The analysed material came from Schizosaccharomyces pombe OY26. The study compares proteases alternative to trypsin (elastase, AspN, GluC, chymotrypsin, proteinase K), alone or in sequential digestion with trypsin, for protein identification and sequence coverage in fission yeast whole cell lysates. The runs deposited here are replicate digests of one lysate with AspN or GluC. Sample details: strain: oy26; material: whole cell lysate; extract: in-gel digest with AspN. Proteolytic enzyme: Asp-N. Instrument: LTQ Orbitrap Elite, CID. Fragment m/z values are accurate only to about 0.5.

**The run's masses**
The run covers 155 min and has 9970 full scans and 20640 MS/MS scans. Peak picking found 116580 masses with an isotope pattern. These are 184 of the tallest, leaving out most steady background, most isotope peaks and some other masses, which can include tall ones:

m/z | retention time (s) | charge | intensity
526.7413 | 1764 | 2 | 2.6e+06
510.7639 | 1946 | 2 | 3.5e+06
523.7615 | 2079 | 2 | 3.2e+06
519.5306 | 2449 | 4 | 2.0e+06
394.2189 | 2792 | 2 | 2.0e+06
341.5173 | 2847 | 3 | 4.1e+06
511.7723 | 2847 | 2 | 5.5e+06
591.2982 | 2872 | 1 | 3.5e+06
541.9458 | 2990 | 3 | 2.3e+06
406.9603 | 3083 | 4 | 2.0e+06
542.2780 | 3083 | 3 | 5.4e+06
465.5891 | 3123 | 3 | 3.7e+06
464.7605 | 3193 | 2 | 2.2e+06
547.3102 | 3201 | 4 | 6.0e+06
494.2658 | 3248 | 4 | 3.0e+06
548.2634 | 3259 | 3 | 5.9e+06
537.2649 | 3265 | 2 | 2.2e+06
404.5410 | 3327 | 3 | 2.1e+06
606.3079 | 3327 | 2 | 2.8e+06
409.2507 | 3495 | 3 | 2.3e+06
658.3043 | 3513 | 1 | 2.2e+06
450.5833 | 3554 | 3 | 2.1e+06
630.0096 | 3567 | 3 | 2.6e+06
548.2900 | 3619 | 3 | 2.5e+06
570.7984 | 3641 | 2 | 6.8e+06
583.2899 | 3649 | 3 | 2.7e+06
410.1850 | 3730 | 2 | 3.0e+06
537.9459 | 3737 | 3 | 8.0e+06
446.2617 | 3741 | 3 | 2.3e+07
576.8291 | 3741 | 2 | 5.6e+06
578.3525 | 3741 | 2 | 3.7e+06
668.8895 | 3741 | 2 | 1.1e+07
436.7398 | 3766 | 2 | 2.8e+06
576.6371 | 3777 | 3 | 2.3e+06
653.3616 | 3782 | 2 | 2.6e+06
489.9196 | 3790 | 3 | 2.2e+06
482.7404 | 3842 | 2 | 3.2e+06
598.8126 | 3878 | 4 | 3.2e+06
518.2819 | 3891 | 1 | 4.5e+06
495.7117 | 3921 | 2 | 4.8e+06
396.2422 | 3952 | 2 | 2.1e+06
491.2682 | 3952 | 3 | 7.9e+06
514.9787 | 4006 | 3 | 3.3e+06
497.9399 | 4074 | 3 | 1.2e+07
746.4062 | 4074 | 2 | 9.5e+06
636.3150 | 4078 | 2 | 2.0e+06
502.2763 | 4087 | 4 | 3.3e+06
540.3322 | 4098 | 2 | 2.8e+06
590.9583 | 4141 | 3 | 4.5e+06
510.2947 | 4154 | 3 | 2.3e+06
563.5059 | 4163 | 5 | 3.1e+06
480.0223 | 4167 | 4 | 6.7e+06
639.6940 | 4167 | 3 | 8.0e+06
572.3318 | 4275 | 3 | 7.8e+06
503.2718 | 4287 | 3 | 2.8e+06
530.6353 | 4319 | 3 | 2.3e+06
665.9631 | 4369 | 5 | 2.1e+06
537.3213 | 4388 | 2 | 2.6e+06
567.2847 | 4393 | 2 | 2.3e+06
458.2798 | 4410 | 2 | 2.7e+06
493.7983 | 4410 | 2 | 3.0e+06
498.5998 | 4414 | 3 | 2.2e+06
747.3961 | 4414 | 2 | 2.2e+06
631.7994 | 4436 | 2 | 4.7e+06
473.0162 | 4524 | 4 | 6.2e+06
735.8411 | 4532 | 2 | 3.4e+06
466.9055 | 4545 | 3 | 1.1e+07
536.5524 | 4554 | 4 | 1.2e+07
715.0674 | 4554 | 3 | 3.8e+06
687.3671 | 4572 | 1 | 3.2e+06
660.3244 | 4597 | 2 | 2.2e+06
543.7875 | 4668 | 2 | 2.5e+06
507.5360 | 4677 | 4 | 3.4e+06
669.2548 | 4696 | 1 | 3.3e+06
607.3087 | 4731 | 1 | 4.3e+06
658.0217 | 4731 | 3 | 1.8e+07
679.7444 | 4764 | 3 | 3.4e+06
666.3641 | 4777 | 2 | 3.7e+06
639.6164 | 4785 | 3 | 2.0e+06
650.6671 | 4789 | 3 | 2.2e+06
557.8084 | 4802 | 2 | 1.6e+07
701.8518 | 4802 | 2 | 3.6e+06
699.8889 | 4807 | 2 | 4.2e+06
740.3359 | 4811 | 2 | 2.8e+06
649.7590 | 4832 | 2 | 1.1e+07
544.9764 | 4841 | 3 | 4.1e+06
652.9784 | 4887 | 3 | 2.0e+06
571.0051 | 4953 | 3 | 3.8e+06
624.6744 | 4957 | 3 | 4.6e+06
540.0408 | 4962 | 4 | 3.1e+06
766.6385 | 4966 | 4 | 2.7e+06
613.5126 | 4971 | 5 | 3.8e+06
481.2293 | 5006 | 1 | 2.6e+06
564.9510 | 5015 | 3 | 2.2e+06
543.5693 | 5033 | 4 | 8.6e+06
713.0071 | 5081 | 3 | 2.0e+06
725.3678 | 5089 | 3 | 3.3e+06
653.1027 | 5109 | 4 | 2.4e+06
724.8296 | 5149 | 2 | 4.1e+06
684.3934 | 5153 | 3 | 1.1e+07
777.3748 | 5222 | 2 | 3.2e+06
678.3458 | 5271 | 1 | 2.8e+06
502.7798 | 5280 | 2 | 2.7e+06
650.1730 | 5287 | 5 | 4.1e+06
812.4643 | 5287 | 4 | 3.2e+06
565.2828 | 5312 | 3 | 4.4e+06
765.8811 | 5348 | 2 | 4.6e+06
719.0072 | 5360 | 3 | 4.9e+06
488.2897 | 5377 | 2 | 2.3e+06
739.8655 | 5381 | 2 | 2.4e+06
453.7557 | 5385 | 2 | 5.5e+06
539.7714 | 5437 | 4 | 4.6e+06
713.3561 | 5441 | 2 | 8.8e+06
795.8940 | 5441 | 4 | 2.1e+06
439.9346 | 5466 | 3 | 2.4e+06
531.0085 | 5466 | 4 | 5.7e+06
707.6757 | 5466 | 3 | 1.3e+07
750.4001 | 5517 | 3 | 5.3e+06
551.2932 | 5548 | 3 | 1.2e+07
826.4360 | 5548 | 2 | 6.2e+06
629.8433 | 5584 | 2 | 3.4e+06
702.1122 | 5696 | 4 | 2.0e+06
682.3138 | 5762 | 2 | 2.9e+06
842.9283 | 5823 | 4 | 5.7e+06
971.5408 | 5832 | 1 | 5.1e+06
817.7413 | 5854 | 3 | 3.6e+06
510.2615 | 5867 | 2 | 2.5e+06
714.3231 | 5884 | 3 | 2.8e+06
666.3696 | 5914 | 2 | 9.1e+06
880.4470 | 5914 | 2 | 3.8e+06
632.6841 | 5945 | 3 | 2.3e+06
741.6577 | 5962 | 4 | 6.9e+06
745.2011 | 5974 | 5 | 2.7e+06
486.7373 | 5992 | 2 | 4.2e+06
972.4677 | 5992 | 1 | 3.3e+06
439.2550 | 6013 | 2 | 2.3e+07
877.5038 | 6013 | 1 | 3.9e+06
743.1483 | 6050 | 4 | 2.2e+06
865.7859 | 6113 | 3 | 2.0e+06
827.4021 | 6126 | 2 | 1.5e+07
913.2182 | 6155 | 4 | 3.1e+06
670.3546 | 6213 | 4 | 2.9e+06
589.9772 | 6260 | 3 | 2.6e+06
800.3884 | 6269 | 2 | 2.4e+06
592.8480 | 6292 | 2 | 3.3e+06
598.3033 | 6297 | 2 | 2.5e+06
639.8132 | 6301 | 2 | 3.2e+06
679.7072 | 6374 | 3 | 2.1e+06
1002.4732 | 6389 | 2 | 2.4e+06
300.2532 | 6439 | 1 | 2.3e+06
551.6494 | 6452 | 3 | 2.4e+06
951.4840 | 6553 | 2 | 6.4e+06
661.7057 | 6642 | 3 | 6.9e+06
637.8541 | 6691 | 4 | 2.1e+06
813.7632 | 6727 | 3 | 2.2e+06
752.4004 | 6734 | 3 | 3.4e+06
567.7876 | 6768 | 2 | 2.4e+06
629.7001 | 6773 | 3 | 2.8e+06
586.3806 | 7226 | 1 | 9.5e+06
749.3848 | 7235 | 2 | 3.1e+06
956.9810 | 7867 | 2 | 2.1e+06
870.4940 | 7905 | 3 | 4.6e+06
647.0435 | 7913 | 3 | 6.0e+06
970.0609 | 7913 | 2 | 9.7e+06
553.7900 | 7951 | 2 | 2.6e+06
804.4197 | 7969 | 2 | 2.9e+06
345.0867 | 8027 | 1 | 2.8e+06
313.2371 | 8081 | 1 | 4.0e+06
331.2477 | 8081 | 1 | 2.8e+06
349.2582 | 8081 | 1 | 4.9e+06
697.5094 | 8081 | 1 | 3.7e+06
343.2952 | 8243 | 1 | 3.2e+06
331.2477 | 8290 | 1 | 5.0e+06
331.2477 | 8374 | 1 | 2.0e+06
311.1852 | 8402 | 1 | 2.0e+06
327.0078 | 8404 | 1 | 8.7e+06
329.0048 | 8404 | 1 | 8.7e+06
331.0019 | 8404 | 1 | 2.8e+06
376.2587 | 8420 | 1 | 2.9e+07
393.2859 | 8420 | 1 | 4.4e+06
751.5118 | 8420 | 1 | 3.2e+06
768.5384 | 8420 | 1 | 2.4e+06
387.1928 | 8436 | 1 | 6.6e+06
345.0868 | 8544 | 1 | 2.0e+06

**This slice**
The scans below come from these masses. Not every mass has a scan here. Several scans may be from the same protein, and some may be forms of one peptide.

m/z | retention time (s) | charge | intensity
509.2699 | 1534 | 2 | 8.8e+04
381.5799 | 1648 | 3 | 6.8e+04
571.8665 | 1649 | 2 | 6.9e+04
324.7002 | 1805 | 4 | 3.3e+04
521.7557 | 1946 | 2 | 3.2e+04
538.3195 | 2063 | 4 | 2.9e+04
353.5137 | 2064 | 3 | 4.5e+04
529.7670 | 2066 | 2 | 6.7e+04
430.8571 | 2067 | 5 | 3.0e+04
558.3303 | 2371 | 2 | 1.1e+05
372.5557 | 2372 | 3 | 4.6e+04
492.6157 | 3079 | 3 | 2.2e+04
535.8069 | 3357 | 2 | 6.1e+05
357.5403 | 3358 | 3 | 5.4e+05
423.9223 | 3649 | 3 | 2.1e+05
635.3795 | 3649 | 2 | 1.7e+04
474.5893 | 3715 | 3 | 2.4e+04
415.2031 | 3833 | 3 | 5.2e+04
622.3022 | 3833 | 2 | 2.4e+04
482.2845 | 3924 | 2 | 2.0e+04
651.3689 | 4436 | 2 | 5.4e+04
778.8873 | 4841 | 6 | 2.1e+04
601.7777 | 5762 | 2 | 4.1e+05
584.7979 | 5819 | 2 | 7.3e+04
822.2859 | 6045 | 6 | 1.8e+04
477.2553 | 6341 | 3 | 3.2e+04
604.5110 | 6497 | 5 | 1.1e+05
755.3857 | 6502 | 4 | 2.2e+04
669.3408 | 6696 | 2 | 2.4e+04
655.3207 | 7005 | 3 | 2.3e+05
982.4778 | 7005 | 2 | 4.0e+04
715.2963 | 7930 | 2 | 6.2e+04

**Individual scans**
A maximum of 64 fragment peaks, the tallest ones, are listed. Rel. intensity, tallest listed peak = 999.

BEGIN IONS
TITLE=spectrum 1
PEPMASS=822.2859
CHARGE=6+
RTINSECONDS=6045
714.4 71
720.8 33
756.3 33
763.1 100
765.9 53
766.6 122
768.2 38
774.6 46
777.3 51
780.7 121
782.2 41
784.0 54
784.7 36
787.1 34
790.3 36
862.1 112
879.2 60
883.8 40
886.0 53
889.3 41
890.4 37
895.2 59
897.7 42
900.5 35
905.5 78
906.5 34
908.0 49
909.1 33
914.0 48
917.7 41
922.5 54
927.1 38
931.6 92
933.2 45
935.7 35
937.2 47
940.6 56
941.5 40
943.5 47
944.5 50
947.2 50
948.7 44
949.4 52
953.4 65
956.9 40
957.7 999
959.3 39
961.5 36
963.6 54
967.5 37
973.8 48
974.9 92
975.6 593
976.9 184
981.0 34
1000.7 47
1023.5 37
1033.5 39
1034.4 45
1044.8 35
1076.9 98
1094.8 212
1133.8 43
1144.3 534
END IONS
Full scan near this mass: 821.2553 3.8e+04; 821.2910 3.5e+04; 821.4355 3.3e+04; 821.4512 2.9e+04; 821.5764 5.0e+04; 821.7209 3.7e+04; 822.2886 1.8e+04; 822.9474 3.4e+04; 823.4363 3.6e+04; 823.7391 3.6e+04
Peaks accounted for: -
Likeliest peptide: unassigned

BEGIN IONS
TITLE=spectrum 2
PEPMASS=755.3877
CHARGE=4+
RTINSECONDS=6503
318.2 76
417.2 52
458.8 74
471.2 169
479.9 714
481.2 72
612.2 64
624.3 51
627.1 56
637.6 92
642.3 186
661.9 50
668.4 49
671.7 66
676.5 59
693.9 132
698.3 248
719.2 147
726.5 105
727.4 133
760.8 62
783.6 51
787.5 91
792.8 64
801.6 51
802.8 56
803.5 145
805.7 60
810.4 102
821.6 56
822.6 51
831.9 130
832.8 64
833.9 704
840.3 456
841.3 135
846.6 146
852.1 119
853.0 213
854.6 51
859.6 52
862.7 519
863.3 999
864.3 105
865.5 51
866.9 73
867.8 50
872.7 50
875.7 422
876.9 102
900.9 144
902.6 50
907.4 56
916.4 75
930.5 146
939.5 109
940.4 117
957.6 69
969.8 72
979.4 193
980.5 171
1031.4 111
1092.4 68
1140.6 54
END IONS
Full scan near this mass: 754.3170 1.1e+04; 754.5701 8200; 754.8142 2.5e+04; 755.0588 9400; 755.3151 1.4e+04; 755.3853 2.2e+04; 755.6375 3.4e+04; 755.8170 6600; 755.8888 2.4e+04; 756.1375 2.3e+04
Peaks accounted for: y7(2+) 479.9 | y10(2+) 637.6 | y11(2+) 693.9 | y13(2+) 840.3 | y14(2+) 875.7 | y15(2+) 939.5 | y19(3+) 803.5 | b3 318.2 | b5 612.2 | b17(2+) 1031.4
Likeliest peptide: DDSFFKC(cam)IQKAYEILSDPVRRRQF
Confidence: 0.90
Competing matches: none
From: Zuotin (zuo1, Q9Y7I8)

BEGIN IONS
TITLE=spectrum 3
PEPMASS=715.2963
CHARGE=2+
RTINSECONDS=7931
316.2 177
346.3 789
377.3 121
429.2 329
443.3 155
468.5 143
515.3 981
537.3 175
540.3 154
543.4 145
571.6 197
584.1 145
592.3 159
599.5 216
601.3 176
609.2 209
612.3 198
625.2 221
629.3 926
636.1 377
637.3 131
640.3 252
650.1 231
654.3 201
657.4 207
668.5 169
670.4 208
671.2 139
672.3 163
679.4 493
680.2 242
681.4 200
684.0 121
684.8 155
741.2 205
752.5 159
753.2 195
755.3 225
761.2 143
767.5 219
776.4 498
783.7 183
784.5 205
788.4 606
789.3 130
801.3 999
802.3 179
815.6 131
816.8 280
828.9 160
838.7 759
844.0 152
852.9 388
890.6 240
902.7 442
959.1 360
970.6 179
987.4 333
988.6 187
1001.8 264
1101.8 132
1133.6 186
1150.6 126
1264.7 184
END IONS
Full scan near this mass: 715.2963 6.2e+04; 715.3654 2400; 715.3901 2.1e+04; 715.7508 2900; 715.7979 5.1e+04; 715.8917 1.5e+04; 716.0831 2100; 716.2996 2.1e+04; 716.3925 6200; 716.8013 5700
Peaks accounted for: y3 443.3 | y4 629.3 | y5 776.4 | b3 377.3 | b4 540.3 | b5 654.3 | b6 801.3 | b7 987.4 | b8 1150.6 | b9 1264.7 | y4-NH3 612.3 | b6 M+1 802.3 | b7 M+1 988.6
Likeliest peptide: DNFYNFWYNF
Confidence: 0.99
Competing matches: none
From: Zuotin (zuo1, Q9Y7I8)

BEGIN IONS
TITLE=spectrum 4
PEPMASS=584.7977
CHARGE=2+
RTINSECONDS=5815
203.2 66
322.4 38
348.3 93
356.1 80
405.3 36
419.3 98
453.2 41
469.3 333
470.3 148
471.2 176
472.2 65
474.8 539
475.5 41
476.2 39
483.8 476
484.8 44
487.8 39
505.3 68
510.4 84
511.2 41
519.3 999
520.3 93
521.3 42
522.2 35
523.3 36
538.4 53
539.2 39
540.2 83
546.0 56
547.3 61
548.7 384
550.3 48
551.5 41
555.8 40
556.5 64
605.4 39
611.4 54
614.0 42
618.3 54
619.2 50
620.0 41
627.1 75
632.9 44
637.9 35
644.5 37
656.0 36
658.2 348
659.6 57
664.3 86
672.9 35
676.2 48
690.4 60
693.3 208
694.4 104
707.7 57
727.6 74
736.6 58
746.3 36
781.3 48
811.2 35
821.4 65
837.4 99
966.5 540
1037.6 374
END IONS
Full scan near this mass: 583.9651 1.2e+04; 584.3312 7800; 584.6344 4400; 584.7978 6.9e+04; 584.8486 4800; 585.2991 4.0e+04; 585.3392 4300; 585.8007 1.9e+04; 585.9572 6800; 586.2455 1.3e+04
Peaks accounted for: -
Likeliest peptide: not identified

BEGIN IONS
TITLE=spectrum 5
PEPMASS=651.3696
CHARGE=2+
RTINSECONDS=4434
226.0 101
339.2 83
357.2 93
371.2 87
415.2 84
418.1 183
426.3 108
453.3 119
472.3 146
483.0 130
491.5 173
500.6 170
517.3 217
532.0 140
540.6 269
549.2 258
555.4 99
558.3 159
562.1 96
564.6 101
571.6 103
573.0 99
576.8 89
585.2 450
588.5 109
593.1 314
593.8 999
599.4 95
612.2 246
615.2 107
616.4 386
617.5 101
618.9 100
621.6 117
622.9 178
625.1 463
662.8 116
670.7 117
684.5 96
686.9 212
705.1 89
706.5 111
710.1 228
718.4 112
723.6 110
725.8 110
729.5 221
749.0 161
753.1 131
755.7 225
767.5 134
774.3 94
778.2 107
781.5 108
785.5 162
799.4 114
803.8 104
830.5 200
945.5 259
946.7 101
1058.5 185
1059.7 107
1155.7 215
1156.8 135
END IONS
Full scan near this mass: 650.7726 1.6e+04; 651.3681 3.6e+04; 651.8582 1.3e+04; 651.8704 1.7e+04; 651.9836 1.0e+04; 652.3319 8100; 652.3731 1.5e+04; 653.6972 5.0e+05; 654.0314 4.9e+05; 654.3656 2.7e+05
Peaks accounted for: y4 517.3 | y5 616.4 | y6 729.5 | y7 830.5 | y8 945.5 | y9 1058.5 | y10(2+) 593.8 | b3 357.2 | b4 472.3 | b7 785.5 | b10 1155.7 | y10-H2O(2+) 585.2 | b3-H2O 339.2 | b5-H2O 555.4 | b7-H2O 767.5 | y5 M+1 617.5 | y8 M+1 946.7 | y9 M+1 1059.7 | b10 M+1 1156.8
Likeliest peptide: DKIDTIVKEIQ
Confidence: 0.99
Competing matches: none
From: Probable proteasome subunit alpha type-4 (pre6, Q10329)

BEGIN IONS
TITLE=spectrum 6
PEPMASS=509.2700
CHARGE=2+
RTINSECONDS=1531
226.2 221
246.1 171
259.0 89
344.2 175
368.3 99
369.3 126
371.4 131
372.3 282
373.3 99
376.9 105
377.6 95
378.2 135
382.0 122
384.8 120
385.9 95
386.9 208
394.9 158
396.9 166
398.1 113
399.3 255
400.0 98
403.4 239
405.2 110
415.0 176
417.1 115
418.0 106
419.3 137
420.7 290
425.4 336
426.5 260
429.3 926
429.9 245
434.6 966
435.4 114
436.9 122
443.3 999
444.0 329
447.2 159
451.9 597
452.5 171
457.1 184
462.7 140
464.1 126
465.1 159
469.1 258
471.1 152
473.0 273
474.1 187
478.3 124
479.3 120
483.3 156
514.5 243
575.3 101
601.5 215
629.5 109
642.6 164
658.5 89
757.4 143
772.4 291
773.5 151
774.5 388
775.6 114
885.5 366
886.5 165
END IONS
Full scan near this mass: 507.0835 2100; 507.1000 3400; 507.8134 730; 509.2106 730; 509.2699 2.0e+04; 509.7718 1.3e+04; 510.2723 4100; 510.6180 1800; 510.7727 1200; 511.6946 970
Peaks accounted for: y2 246.1 | y6 575.3 | y8 774.5 | y9(2+) 451.9 | b3 372.3 | b4 443.3 | b7 658.5 | b8 772.4 | b9 885.5 | y4-H2O 399.3 | y8-NH3 757.4 | b2-H2O 226.2 | b3 M+1 373.3 | b8 M+1 773.5 | y8 M+1 775.6 | b9 M+1 886.5
Likeliest peptide: DKKAASGNIN
Confidence: 0.99
Competing matches: none
From: Zuotin (zuo1, Q9Y7I8)

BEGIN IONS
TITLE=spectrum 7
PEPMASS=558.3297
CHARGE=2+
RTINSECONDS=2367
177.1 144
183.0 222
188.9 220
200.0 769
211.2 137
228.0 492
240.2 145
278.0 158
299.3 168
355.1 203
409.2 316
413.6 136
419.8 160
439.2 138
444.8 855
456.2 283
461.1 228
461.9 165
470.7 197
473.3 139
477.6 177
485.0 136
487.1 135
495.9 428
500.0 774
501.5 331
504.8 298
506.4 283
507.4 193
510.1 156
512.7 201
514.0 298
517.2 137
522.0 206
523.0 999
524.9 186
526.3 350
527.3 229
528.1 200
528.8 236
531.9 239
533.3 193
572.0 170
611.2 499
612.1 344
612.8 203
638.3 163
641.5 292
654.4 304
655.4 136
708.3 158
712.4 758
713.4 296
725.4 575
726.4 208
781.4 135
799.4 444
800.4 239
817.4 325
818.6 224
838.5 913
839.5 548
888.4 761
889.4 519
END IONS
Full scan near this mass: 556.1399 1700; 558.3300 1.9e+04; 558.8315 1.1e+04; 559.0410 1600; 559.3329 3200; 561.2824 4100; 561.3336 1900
Peaks accounted for: y2 177.1 | y3 278.0 | y8 817.4 | y8(2+) 409.2 | y9 888.4 | y9(2+) 444.8 | y10(2+) 501.5 | b2 228.0 | b5 526.3 | b6 654.4 | b7 725.4 | b8 838.5 | a2 200.0 | b6 M+1 655.4 | b7 M+1 726.4 | b8 M+1 839.5 | y9 M+1 889.4
Likeliest peptide: NLAARKAITSA
Confidence: 0.99
Competing matches: none
From: Large ribosomal subunit protein uL22B (rpl1702, O59794)

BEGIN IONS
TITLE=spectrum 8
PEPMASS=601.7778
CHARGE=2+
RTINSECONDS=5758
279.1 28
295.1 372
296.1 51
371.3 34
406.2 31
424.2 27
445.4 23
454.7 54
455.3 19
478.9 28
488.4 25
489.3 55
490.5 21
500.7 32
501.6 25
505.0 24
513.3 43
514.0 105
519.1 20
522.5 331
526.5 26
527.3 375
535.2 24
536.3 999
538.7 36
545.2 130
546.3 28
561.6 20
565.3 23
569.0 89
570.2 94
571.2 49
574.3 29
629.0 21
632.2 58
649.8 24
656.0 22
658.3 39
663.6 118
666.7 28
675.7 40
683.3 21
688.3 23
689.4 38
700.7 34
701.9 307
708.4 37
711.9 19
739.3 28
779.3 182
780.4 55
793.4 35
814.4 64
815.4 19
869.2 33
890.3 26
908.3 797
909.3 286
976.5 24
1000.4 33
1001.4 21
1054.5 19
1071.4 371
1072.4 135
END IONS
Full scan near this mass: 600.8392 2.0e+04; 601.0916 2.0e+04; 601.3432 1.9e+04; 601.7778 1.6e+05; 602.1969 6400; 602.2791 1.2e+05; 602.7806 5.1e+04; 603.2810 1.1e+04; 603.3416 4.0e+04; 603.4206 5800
Peaks accounted for: y2 295.1 | y3 424.2 | y5 658.3 | y6 814.4 | y7 1000.4 | y7(2+) 500.7 | b4 545.2 | b5 632.2 | b6 779.3 | b7 908.3 | b8 1071.4 | b8(2+) 536.3 | y3-H2O 406.2 | b7-H2O 890.3 | b8-H2O(2+) or b4-H2O 527.3 | b4 M+1 546.3 | b6 M+1 780.4 | y6 M+1 815.4 | b7 M+1 909.3 | y7 M+1 1001.4 | b8 M+1 1072.4
Likeliest peptide: DSWRSFEYL
Confidence: 0.99
Competing matches: none
From: Zuotin (zuo1, Q9Y7I8)

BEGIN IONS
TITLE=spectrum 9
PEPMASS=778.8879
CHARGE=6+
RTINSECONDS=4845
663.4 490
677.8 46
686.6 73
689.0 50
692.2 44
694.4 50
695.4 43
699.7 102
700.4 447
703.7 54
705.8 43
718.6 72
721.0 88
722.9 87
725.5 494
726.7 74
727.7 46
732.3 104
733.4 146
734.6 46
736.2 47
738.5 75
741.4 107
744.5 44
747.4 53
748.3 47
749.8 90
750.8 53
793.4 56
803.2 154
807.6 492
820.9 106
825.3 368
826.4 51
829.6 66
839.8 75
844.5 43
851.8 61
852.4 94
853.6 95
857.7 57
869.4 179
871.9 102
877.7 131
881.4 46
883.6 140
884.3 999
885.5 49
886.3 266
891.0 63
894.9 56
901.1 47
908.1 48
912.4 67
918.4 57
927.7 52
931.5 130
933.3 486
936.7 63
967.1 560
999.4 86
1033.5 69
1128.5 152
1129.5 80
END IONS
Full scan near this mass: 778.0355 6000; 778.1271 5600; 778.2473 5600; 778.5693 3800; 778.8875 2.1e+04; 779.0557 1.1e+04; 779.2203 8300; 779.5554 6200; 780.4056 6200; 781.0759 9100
Peaks accounted for: -
Likeliest peptide: no reliable match

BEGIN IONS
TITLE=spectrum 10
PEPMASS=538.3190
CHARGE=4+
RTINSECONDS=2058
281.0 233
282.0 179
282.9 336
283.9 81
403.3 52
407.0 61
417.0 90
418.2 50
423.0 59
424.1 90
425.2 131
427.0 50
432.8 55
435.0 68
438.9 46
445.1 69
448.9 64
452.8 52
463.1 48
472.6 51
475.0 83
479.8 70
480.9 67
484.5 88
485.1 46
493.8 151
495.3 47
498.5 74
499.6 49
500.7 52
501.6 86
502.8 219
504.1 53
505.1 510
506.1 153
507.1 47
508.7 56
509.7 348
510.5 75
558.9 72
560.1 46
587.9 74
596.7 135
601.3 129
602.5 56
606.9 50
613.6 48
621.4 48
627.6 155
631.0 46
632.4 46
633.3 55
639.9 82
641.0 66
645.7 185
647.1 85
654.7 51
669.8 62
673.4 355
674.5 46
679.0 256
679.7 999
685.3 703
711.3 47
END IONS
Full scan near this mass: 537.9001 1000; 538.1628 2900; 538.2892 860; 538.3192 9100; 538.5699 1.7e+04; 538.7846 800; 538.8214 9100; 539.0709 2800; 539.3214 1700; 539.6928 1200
Peaks accounted for: y8(2+) 493.8 | b11(2+) 647.1
Likeliest peptide: DTEQIKKAHLKKVLKHHP
Confidence: 0.90
Competing matches: none
From: Zuotin (zuo1, Q9Y7I8)

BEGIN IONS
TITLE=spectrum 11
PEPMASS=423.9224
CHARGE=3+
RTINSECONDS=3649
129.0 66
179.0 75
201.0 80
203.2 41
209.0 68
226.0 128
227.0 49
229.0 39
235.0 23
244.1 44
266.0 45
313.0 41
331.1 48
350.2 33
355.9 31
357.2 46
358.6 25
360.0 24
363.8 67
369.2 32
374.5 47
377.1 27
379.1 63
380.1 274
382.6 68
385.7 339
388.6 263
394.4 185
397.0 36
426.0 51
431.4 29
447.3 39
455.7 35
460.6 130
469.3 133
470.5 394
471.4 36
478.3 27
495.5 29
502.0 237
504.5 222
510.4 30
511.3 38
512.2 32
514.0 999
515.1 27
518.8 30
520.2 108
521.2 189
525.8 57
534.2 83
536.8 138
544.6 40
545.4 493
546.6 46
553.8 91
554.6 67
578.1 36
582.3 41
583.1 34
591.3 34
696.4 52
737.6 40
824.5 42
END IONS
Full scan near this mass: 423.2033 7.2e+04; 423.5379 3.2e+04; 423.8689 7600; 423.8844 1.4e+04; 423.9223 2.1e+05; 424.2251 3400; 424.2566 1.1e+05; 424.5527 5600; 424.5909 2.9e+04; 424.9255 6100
Peaks accounted for: y2 203.2 | y9(2+) 514.0 | y10(3+) 385.7 | b2 244.1 | b9(2+) 534.2 | b10(3+) 394.4 | b2-H2O 226.0 | y8(2+) or b8(2+) 470.5
Likeliest peptide: DKSPERLLKLA
Confidence: 0.99
Competing matches: none
From: Negative regulator of ofd1 (nro1, Q9USJ7)

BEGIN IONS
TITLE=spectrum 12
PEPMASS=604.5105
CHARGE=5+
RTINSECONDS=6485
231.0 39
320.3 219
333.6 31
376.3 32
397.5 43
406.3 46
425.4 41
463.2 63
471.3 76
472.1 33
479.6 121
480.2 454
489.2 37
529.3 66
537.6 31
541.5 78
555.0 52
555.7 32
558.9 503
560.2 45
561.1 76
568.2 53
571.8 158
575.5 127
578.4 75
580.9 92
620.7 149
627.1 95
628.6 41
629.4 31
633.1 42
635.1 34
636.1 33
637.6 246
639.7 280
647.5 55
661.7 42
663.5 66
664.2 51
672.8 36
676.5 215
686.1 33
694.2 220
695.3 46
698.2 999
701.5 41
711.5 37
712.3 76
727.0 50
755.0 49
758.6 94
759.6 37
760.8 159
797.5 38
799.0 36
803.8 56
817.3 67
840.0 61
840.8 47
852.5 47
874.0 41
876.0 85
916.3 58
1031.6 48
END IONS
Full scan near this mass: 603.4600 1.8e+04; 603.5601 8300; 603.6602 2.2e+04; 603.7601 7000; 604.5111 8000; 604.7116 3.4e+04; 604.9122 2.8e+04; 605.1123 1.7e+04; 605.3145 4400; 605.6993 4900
The same neutral mass as scan 2, at another charge and at about the same time. Recurring here: scan 2's y7(2+), y10(2+), y11(2+) and y13(2+).
Peaks accounted for: y7(2+) 480.2 | y9(2+) 580.9 | y10(2+) 637.6 | y11(2+) 694.2 | y12(2+) 758.6 | y13(2+) 840.0 | y18(3+) 760.8 | b2 231.0 | b15(3+) or y15-H2O(3+) 620.7
Likeliest peptide: DDSFFKC(cam)IQKAYEILSDPVRRRQF
Confidence: 0.99
Competing matches: none
From: Zuotin (zuo1, Q9Y7I8)

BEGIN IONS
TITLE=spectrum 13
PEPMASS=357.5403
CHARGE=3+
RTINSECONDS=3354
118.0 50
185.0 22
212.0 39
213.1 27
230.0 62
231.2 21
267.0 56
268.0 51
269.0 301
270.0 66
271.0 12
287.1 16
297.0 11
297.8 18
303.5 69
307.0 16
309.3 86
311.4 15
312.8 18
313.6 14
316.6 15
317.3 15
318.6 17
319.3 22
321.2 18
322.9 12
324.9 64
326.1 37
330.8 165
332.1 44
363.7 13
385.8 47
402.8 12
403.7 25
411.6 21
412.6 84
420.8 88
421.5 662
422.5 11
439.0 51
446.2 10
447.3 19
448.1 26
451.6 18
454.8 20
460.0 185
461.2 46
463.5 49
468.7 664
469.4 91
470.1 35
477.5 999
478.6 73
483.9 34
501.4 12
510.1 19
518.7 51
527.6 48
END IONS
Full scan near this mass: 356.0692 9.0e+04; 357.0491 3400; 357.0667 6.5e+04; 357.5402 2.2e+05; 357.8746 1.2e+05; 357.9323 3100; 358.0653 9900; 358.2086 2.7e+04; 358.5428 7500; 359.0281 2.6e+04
Peaks accounted for: y1 118.0 | y6(2+) 385.8 | y7(2+) 421.5 | b2 230.0 | b7(2+) 420.8 | b8(2+) 477.5 | b2-H2O 212.0
Likeliest peptide: DNARLRNLV
Confidence: 0.99
Competing matches: none
From: Zuotin (zuo1, Q9Y7I8)

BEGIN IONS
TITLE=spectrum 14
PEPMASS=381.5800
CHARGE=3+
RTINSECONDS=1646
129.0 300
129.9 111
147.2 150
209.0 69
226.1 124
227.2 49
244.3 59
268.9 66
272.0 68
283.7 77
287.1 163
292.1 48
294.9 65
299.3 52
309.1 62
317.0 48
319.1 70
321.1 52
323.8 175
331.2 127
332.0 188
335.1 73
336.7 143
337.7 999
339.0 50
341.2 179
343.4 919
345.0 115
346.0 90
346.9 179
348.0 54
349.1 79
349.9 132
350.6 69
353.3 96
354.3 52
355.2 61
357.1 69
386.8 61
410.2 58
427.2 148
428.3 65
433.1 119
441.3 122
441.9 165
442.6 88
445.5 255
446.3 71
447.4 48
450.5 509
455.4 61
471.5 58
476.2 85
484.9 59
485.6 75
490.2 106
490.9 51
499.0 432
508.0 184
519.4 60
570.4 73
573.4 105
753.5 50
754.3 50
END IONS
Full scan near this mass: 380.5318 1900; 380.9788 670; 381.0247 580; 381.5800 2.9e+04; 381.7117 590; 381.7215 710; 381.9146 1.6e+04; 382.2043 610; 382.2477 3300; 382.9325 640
Peaks accounted for: y1 147.2 | y3 331.2 | y4 445.5 | y5 573.4 | y5(2+) 287.1 | y6(2+) 336.7 | y8(2+) 450.5 | y9(3+) 343.4 | b2 244.3 | b4 471.5 | b5 570.4 | b6(2+) 349.9 | b8(2+) 442.6 | b9(2+) 499.0 | y1-H2O 129.0 | b3-NH3 355.2
Likeliest peptide: DKKVVKNALK
Confidence: 0.99
Competing matches: none
From: Zuotin (zuo1, Q9Y7I8)

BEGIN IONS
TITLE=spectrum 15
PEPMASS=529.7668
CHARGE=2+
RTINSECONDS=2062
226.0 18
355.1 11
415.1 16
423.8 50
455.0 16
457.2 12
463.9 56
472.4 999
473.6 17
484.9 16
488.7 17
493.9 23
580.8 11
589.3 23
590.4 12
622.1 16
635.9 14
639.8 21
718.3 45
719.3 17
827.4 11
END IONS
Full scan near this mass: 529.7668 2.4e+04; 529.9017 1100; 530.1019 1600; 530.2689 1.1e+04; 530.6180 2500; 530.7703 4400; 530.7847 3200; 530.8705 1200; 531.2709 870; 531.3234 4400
Peaks accounted for: y4 589.3 | y5 718.3 | y6(2+) 423.8 | y7(2+) 472.4 | y4 M+1 590.4 | y5 M+1 719.3
Likeliest peptide: DPKEWKQQ
Confidence: 0.99
Competing matches: none
From: Zuotin (zuo1, Q9Y7I8)

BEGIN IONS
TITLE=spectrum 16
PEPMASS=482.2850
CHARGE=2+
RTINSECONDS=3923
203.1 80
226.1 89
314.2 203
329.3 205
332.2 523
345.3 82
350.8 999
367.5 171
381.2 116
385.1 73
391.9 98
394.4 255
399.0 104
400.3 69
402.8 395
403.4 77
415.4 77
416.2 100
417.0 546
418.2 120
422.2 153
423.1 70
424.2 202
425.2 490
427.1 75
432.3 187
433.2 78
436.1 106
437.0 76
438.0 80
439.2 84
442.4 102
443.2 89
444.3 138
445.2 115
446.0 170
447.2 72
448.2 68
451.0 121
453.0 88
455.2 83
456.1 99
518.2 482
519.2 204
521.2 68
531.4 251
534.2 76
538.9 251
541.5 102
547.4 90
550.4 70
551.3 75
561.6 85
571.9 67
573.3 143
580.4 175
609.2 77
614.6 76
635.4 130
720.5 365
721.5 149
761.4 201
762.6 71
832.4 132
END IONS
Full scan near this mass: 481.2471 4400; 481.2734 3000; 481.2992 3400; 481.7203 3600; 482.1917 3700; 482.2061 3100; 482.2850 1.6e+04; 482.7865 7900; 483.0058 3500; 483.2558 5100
Peaks accounted for: y2 203.1 | y5 573.3 | y6 720.5 | y7(2+) 425.2 | b4 547.4 | b6 761.4 | b7 832.4 | b2-H2O 226.1 | b7(2+) or y4 417.0 | y6 M+1 721.5 | b6 M+1 762.6
Likeliest peptide: DKFRTIAL
Confidence: 0.98
Competing matches: none
From: SWI/SNF and RSC complexes subunit ssr2 (ssr2, O14470)

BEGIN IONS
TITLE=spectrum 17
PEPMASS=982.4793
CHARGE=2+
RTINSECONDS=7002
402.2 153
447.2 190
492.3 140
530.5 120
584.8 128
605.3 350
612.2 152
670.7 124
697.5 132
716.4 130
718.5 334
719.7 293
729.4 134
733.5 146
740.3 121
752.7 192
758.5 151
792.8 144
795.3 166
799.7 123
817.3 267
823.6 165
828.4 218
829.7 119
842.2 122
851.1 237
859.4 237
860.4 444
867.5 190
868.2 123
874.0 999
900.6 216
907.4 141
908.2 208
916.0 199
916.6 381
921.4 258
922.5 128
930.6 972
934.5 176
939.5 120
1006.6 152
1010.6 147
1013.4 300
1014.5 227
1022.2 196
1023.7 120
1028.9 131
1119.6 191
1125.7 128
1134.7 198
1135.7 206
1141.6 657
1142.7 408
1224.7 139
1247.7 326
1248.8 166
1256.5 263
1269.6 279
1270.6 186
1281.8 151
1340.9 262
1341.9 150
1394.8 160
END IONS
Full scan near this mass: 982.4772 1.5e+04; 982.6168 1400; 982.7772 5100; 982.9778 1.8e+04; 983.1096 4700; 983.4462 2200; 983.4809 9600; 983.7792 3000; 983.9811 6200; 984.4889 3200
Peaks accounted for: y7 823.6 | y10 1224.7 | b5 612.2 | b6 740.3 | b7 900.6 | b8 1013.4 | b9 1141.6 | b10 1269.6 | b11 1340.9 | b4-H2O 447.2 | b8 M+1 1014.5 | b9 M+1 1142.7 | b10 M+1 1270.6 | b11 M+1 1341.9
Likeliest peptide: DDSFFKC(cam)IQKAYEILS
Confidence: 0.99
Competing matches: none
From: Zuotin (zuo1, Q9Y7I8)

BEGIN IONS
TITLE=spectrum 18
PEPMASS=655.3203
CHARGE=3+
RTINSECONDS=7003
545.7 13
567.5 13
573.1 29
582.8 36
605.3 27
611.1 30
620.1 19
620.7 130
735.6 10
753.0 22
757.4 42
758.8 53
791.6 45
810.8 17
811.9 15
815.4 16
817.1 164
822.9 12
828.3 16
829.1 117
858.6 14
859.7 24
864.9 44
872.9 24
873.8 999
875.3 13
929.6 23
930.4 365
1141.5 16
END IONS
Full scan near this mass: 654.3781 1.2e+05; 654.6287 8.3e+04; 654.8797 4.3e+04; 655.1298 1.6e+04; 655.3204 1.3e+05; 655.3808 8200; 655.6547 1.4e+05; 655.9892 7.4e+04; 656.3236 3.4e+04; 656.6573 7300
Peaks accounted for: b9 1141.5 | b13(2+) 817.1 | b14(2+) 873.8 | b14(3+) 582.8 | b15(2+) 930.4 | b15(3+) 620.7
Likeliest peptide: DDSFFKC(cam)IQKAYEILS
Confidence: 0.85
Competing matches: none
From: Zuotin (zuo1, Q9Y7I8)

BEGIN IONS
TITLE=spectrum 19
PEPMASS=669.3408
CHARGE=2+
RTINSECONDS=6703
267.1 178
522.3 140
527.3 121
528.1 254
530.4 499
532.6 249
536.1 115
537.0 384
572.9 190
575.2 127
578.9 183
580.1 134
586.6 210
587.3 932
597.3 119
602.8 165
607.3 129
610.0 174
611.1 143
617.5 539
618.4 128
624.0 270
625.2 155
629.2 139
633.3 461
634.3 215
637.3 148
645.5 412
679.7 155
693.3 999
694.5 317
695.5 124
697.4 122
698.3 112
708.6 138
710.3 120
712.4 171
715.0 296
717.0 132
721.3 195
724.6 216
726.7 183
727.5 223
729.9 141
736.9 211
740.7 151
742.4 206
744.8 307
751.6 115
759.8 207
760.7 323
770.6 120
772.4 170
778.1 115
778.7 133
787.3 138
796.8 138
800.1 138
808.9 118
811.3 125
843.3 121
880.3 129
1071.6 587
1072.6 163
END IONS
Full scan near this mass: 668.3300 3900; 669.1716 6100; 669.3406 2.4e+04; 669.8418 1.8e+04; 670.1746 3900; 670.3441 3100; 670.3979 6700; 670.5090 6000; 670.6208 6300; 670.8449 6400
Peaks accounted for: y2 267.1 | y6 693.3 | b4 532.6 | b5 645.5 | b6 742.4 | b9 1071.6 | b6-H2O 724.6 | y6 M+1 694.5 | b9 M+1 1072.6
Likeliest peptide: DLRFIPDDVTF
Confidence: 0.99
Competing matches: none
From: Pre-rRNA-processing protein esf1 (esf1, O74828)

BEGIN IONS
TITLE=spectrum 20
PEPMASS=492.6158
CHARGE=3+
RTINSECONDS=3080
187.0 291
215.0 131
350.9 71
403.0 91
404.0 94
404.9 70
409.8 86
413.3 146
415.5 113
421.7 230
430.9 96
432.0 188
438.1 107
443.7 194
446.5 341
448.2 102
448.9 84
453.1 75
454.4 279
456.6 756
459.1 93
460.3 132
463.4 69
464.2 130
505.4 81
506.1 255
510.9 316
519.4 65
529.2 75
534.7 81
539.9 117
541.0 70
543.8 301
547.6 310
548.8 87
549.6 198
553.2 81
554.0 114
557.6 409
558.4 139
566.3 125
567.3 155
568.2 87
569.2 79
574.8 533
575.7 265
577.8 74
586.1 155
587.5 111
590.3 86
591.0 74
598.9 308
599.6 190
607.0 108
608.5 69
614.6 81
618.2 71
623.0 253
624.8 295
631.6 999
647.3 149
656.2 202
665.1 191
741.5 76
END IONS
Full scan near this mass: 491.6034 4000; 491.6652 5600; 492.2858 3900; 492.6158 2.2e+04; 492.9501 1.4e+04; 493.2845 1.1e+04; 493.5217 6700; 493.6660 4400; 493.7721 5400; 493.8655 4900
Peaks accounted for: y7(2+) 460.3 | y8(2+) 510.9 | y9(2+) 574.8 | y10(2+) 631.6 | b2 215.0 | b9(2+) 534.7 | b10(2+) 598.9 | b11(2+) 656.2
Likeliest peptide: DVIKTRIQNKNF
Confidence: 0.99
Competing matches: none
From: Uncharacterized mitochondrial carrier C1682.09c (SPCC1682.09c, O74439)

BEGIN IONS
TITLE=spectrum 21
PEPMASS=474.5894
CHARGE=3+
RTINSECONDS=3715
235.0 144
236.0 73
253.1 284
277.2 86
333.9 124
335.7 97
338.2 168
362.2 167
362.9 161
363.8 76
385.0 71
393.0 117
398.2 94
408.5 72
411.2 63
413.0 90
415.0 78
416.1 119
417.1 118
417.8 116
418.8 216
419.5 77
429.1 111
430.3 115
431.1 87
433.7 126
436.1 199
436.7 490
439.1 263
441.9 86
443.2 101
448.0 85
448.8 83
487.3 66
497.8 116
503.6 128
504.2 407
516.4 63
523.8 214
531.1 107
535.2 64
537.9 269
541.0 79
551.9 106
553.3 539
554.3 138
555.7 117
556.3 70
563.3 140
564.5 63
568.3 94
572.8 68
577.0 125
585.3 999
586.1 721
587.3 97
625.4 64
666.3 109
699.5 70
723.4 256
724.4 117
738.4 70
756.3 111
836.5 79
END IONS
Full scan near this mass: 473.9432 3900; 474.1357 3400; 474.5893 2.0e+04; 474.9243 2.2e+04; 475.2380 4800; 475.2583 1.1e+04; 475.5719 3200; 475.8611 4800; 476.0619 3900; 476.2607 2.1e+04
Peaks accounted for: y2 338.2 | y4 553.3 | y4(2+) 277.2 | y5 666.3 | y6 723.4 | y7 836.5 | y7(2+) 418.8 | y9(2+) 504.2 | y10(2+) 585.3 | y11(3+) 436.7 | b2 253.1 | b3 416.1 | b4 487.3 | b6 699.5 | b7 756.3 | y4-H2O 535.2 | b2-H2O 235.0 | b3-H2O 398.2 | b5-H2O 568.3 | b7-H2O 738.4 | y6(2+) or b10(3+) 362.2 | y4 M+1 554.3 | y6 M+1 724.4
Likeliest peptide: DHYAVLGLSKYR
Confidence: 0.99
Competing matches: none
From: Zuotin (zuo1, Q9Y7I8)

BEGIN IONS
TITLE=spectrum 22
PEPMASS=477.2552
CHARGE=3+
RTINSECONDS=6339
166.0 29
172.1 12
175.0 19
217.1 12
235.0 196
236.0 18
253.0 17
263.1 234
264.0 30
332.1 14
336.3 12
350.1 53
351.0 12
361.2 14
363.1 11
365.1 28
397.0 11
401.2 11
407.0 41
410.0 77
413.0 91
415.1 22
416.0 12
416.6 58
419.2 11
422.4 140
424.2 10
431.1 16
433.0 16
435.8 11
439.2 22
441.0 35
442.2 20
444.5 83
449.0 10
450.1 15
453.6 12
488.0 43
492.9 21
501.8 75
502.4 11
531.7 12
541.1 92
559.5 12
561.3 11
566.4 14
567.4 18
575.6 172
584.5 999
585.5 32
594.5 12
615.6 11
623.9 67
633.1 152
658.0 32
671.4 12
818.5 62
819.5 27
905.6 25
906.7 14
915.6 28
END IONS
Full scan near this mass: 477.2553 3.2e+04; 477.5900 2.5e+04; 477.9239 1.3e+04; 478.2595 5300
Peaks accounted for: y1 166.0 | y9(2+) 541.1 | y11(2+) 658.0 | y11(3+) 439.2 | b3 350.1 | b11(2+) 633.1 | b11(3+) 422.4 | b11-H2O(2+) 623.9 | a2 235.0 | y2 or b2 263.1 | y10(2+) or b10(2+) 584.5 | b3 M+1 351.0
Likeliest peptide: DFSPFKKGFLPF
Confidence: 0.99
Competing matches: none
From: SWI/SNF and RSC complexes subunit ssr2 (ssr2, O14470)

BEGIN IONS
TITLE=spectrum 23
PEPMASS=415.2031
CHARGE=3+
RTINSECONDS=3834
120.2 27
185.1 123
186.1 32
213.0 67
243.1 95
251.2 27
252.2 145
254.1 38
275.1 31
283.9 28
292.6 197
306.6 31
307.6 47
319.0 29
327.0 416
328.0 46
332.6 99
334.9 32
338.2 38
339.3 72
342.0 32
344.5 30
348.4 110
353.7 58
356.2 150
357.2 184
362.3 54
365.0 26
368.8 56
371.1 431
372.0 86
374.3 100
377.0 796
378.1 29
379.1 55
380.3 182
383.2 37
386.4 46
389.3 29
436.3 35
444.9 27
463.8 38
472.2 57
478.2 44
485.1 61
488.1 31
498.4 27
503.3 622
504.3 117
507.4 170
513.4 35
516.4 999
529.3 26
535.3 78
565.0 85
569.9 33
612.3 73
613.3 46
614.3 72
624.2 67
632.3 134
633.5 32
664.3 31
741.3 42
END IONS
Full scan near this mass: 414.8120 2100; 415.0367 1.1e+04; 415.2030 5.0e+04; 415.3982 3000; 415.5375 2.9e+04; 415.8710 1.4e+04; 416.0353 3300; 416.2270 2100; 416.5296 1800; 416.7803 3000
Peaks accounted for: y2 243.1 | y3 356.2 | y4 503.3 | y5 632.3 | y9(2+) 516.4 | y10(2+) 565.0 | y10(3+) 377.0 | b2 213.0 | b5 513.4 | b6 612.3 | b6(2+) 306.6 | b7 741.3 | b7(2+) 371.1 | b10(2+) 569.9 | y3-H2O 338.2 | y6-H2O(2+) 357.2 | y9-H2O(2+) 507.4 | a2 185.1 | y4(2+) or b3-H2O 252.2 | b4-H2O or b10(3+) 380.3 | y4 M+1 504.3 | y5 M+1 633.5
Likeliest peptide: DPGKDVEFLHS
Confidence: 0.99
Competing matches: none
From: Probable proteasome subunit alpha type-4 (pre6, Q10329)

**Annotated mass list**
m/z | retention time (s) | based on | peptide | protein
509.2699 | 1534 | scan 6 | DKKAASGNIN | zuo1
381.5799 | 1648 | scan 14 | DKKVVKNALK | zuo1
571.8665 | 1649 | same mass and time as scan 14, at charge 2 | DKKVVKNALK | zuo1
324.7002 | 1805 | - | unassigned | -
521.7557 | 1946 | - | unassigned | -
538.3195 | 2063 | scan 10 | DTEQIKKAHLKKVLKHHP | zuo1
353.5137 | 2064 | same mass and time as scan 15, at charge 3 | DPKEWKQQ | zuo1
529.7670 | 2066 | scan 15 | DPKEWKQQ | zuo1
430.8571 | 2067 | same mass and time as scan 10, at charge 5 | DTEQIKKAHLKKVLKHHP | zuo1
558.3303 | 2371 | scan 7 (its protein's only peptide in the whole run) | NLAARKAITSA | rpl1702 (rests on one peptide)
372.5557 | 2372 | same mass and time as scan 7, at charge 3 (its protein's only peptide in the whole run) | NLAARKAITSA | rpl1702 (rests on one peptide)
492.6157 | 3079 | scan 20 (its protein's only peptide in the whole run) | DVIKTRIQNKNF | SPCC1682.09c (rests on one peptide)
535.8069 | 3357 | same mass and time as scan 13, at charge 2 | DNARLRNLV | zuo1
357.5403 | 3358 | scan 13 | DNARLRNLV | zuo1
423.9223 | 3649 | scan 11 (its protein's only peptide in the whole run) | DKSPERLLKLA | nro1 (rests on one peptide)
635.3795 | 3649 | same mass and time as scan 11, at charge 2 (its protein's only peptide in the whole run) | DKSPERLLKLA | nro1 (rests on one peptide)
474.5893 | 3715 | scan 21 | DHYAVLGLSKYR | zuo1
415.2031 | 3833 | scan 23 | DPGKDVEFLHS | pre6
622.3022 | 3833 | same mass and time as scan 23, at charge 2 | DPGKDVEFLHS | pre6
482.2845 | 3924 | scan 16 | DKFRTIAL | ssr2
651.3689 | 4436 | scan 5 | DKIDTIVKEIQ | pre6
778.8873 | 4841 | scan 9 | unassigned | -
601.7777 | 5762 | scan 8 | DSWRSFEYL | zuo1
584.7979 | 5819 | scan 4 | unassigned | -
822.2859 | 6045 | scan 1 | unassigned | -
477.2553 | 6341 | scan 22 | DFSPFKKGFLPF | ssr2
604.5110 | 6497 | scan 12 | DDSFFKC(cam)IQKAYEILSDPVRRRQF | zuo1
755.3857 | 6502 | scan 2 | DDSFFKC(cam)IQKAYEILSDPVRRRQF | zuo1
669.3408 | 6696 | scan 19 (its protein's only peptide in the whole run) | DLRFIPDDVTF | esf1 (rests on one peptide)
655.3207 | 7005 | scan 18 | DDSFFKC(cam)IQKAYEILS | zuo1
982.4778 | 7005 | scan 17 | DDSFFKC(cam)IQKAYEILS | zuo1
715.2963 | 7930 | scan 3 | DNFYNFWYNF | zuo1

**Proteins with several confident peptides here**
- Scans 2, 3, 6, 8, 10, 12, 13, 14, 15, 17, 18 and 21: 10 peptides of Zuotin (zuo1, Q9Y7I8). These scans cover residues 89-108, 112-163, 217-235, 267-275 and 353-362 of its 442 residues.
- Scans 5 and 23: 2 peptides of Probable proteasome subunit alpha type-4 (pre6, Q10329). These scans cover residues 212-233 of its 259 residues.
- Scans 16 and 22: 2 peptides of SWI/SNF and RSC complexes subunit ssr2 (ssr2, O14470). These scans cover residues 304-315 and 496-503 of its 503 residues.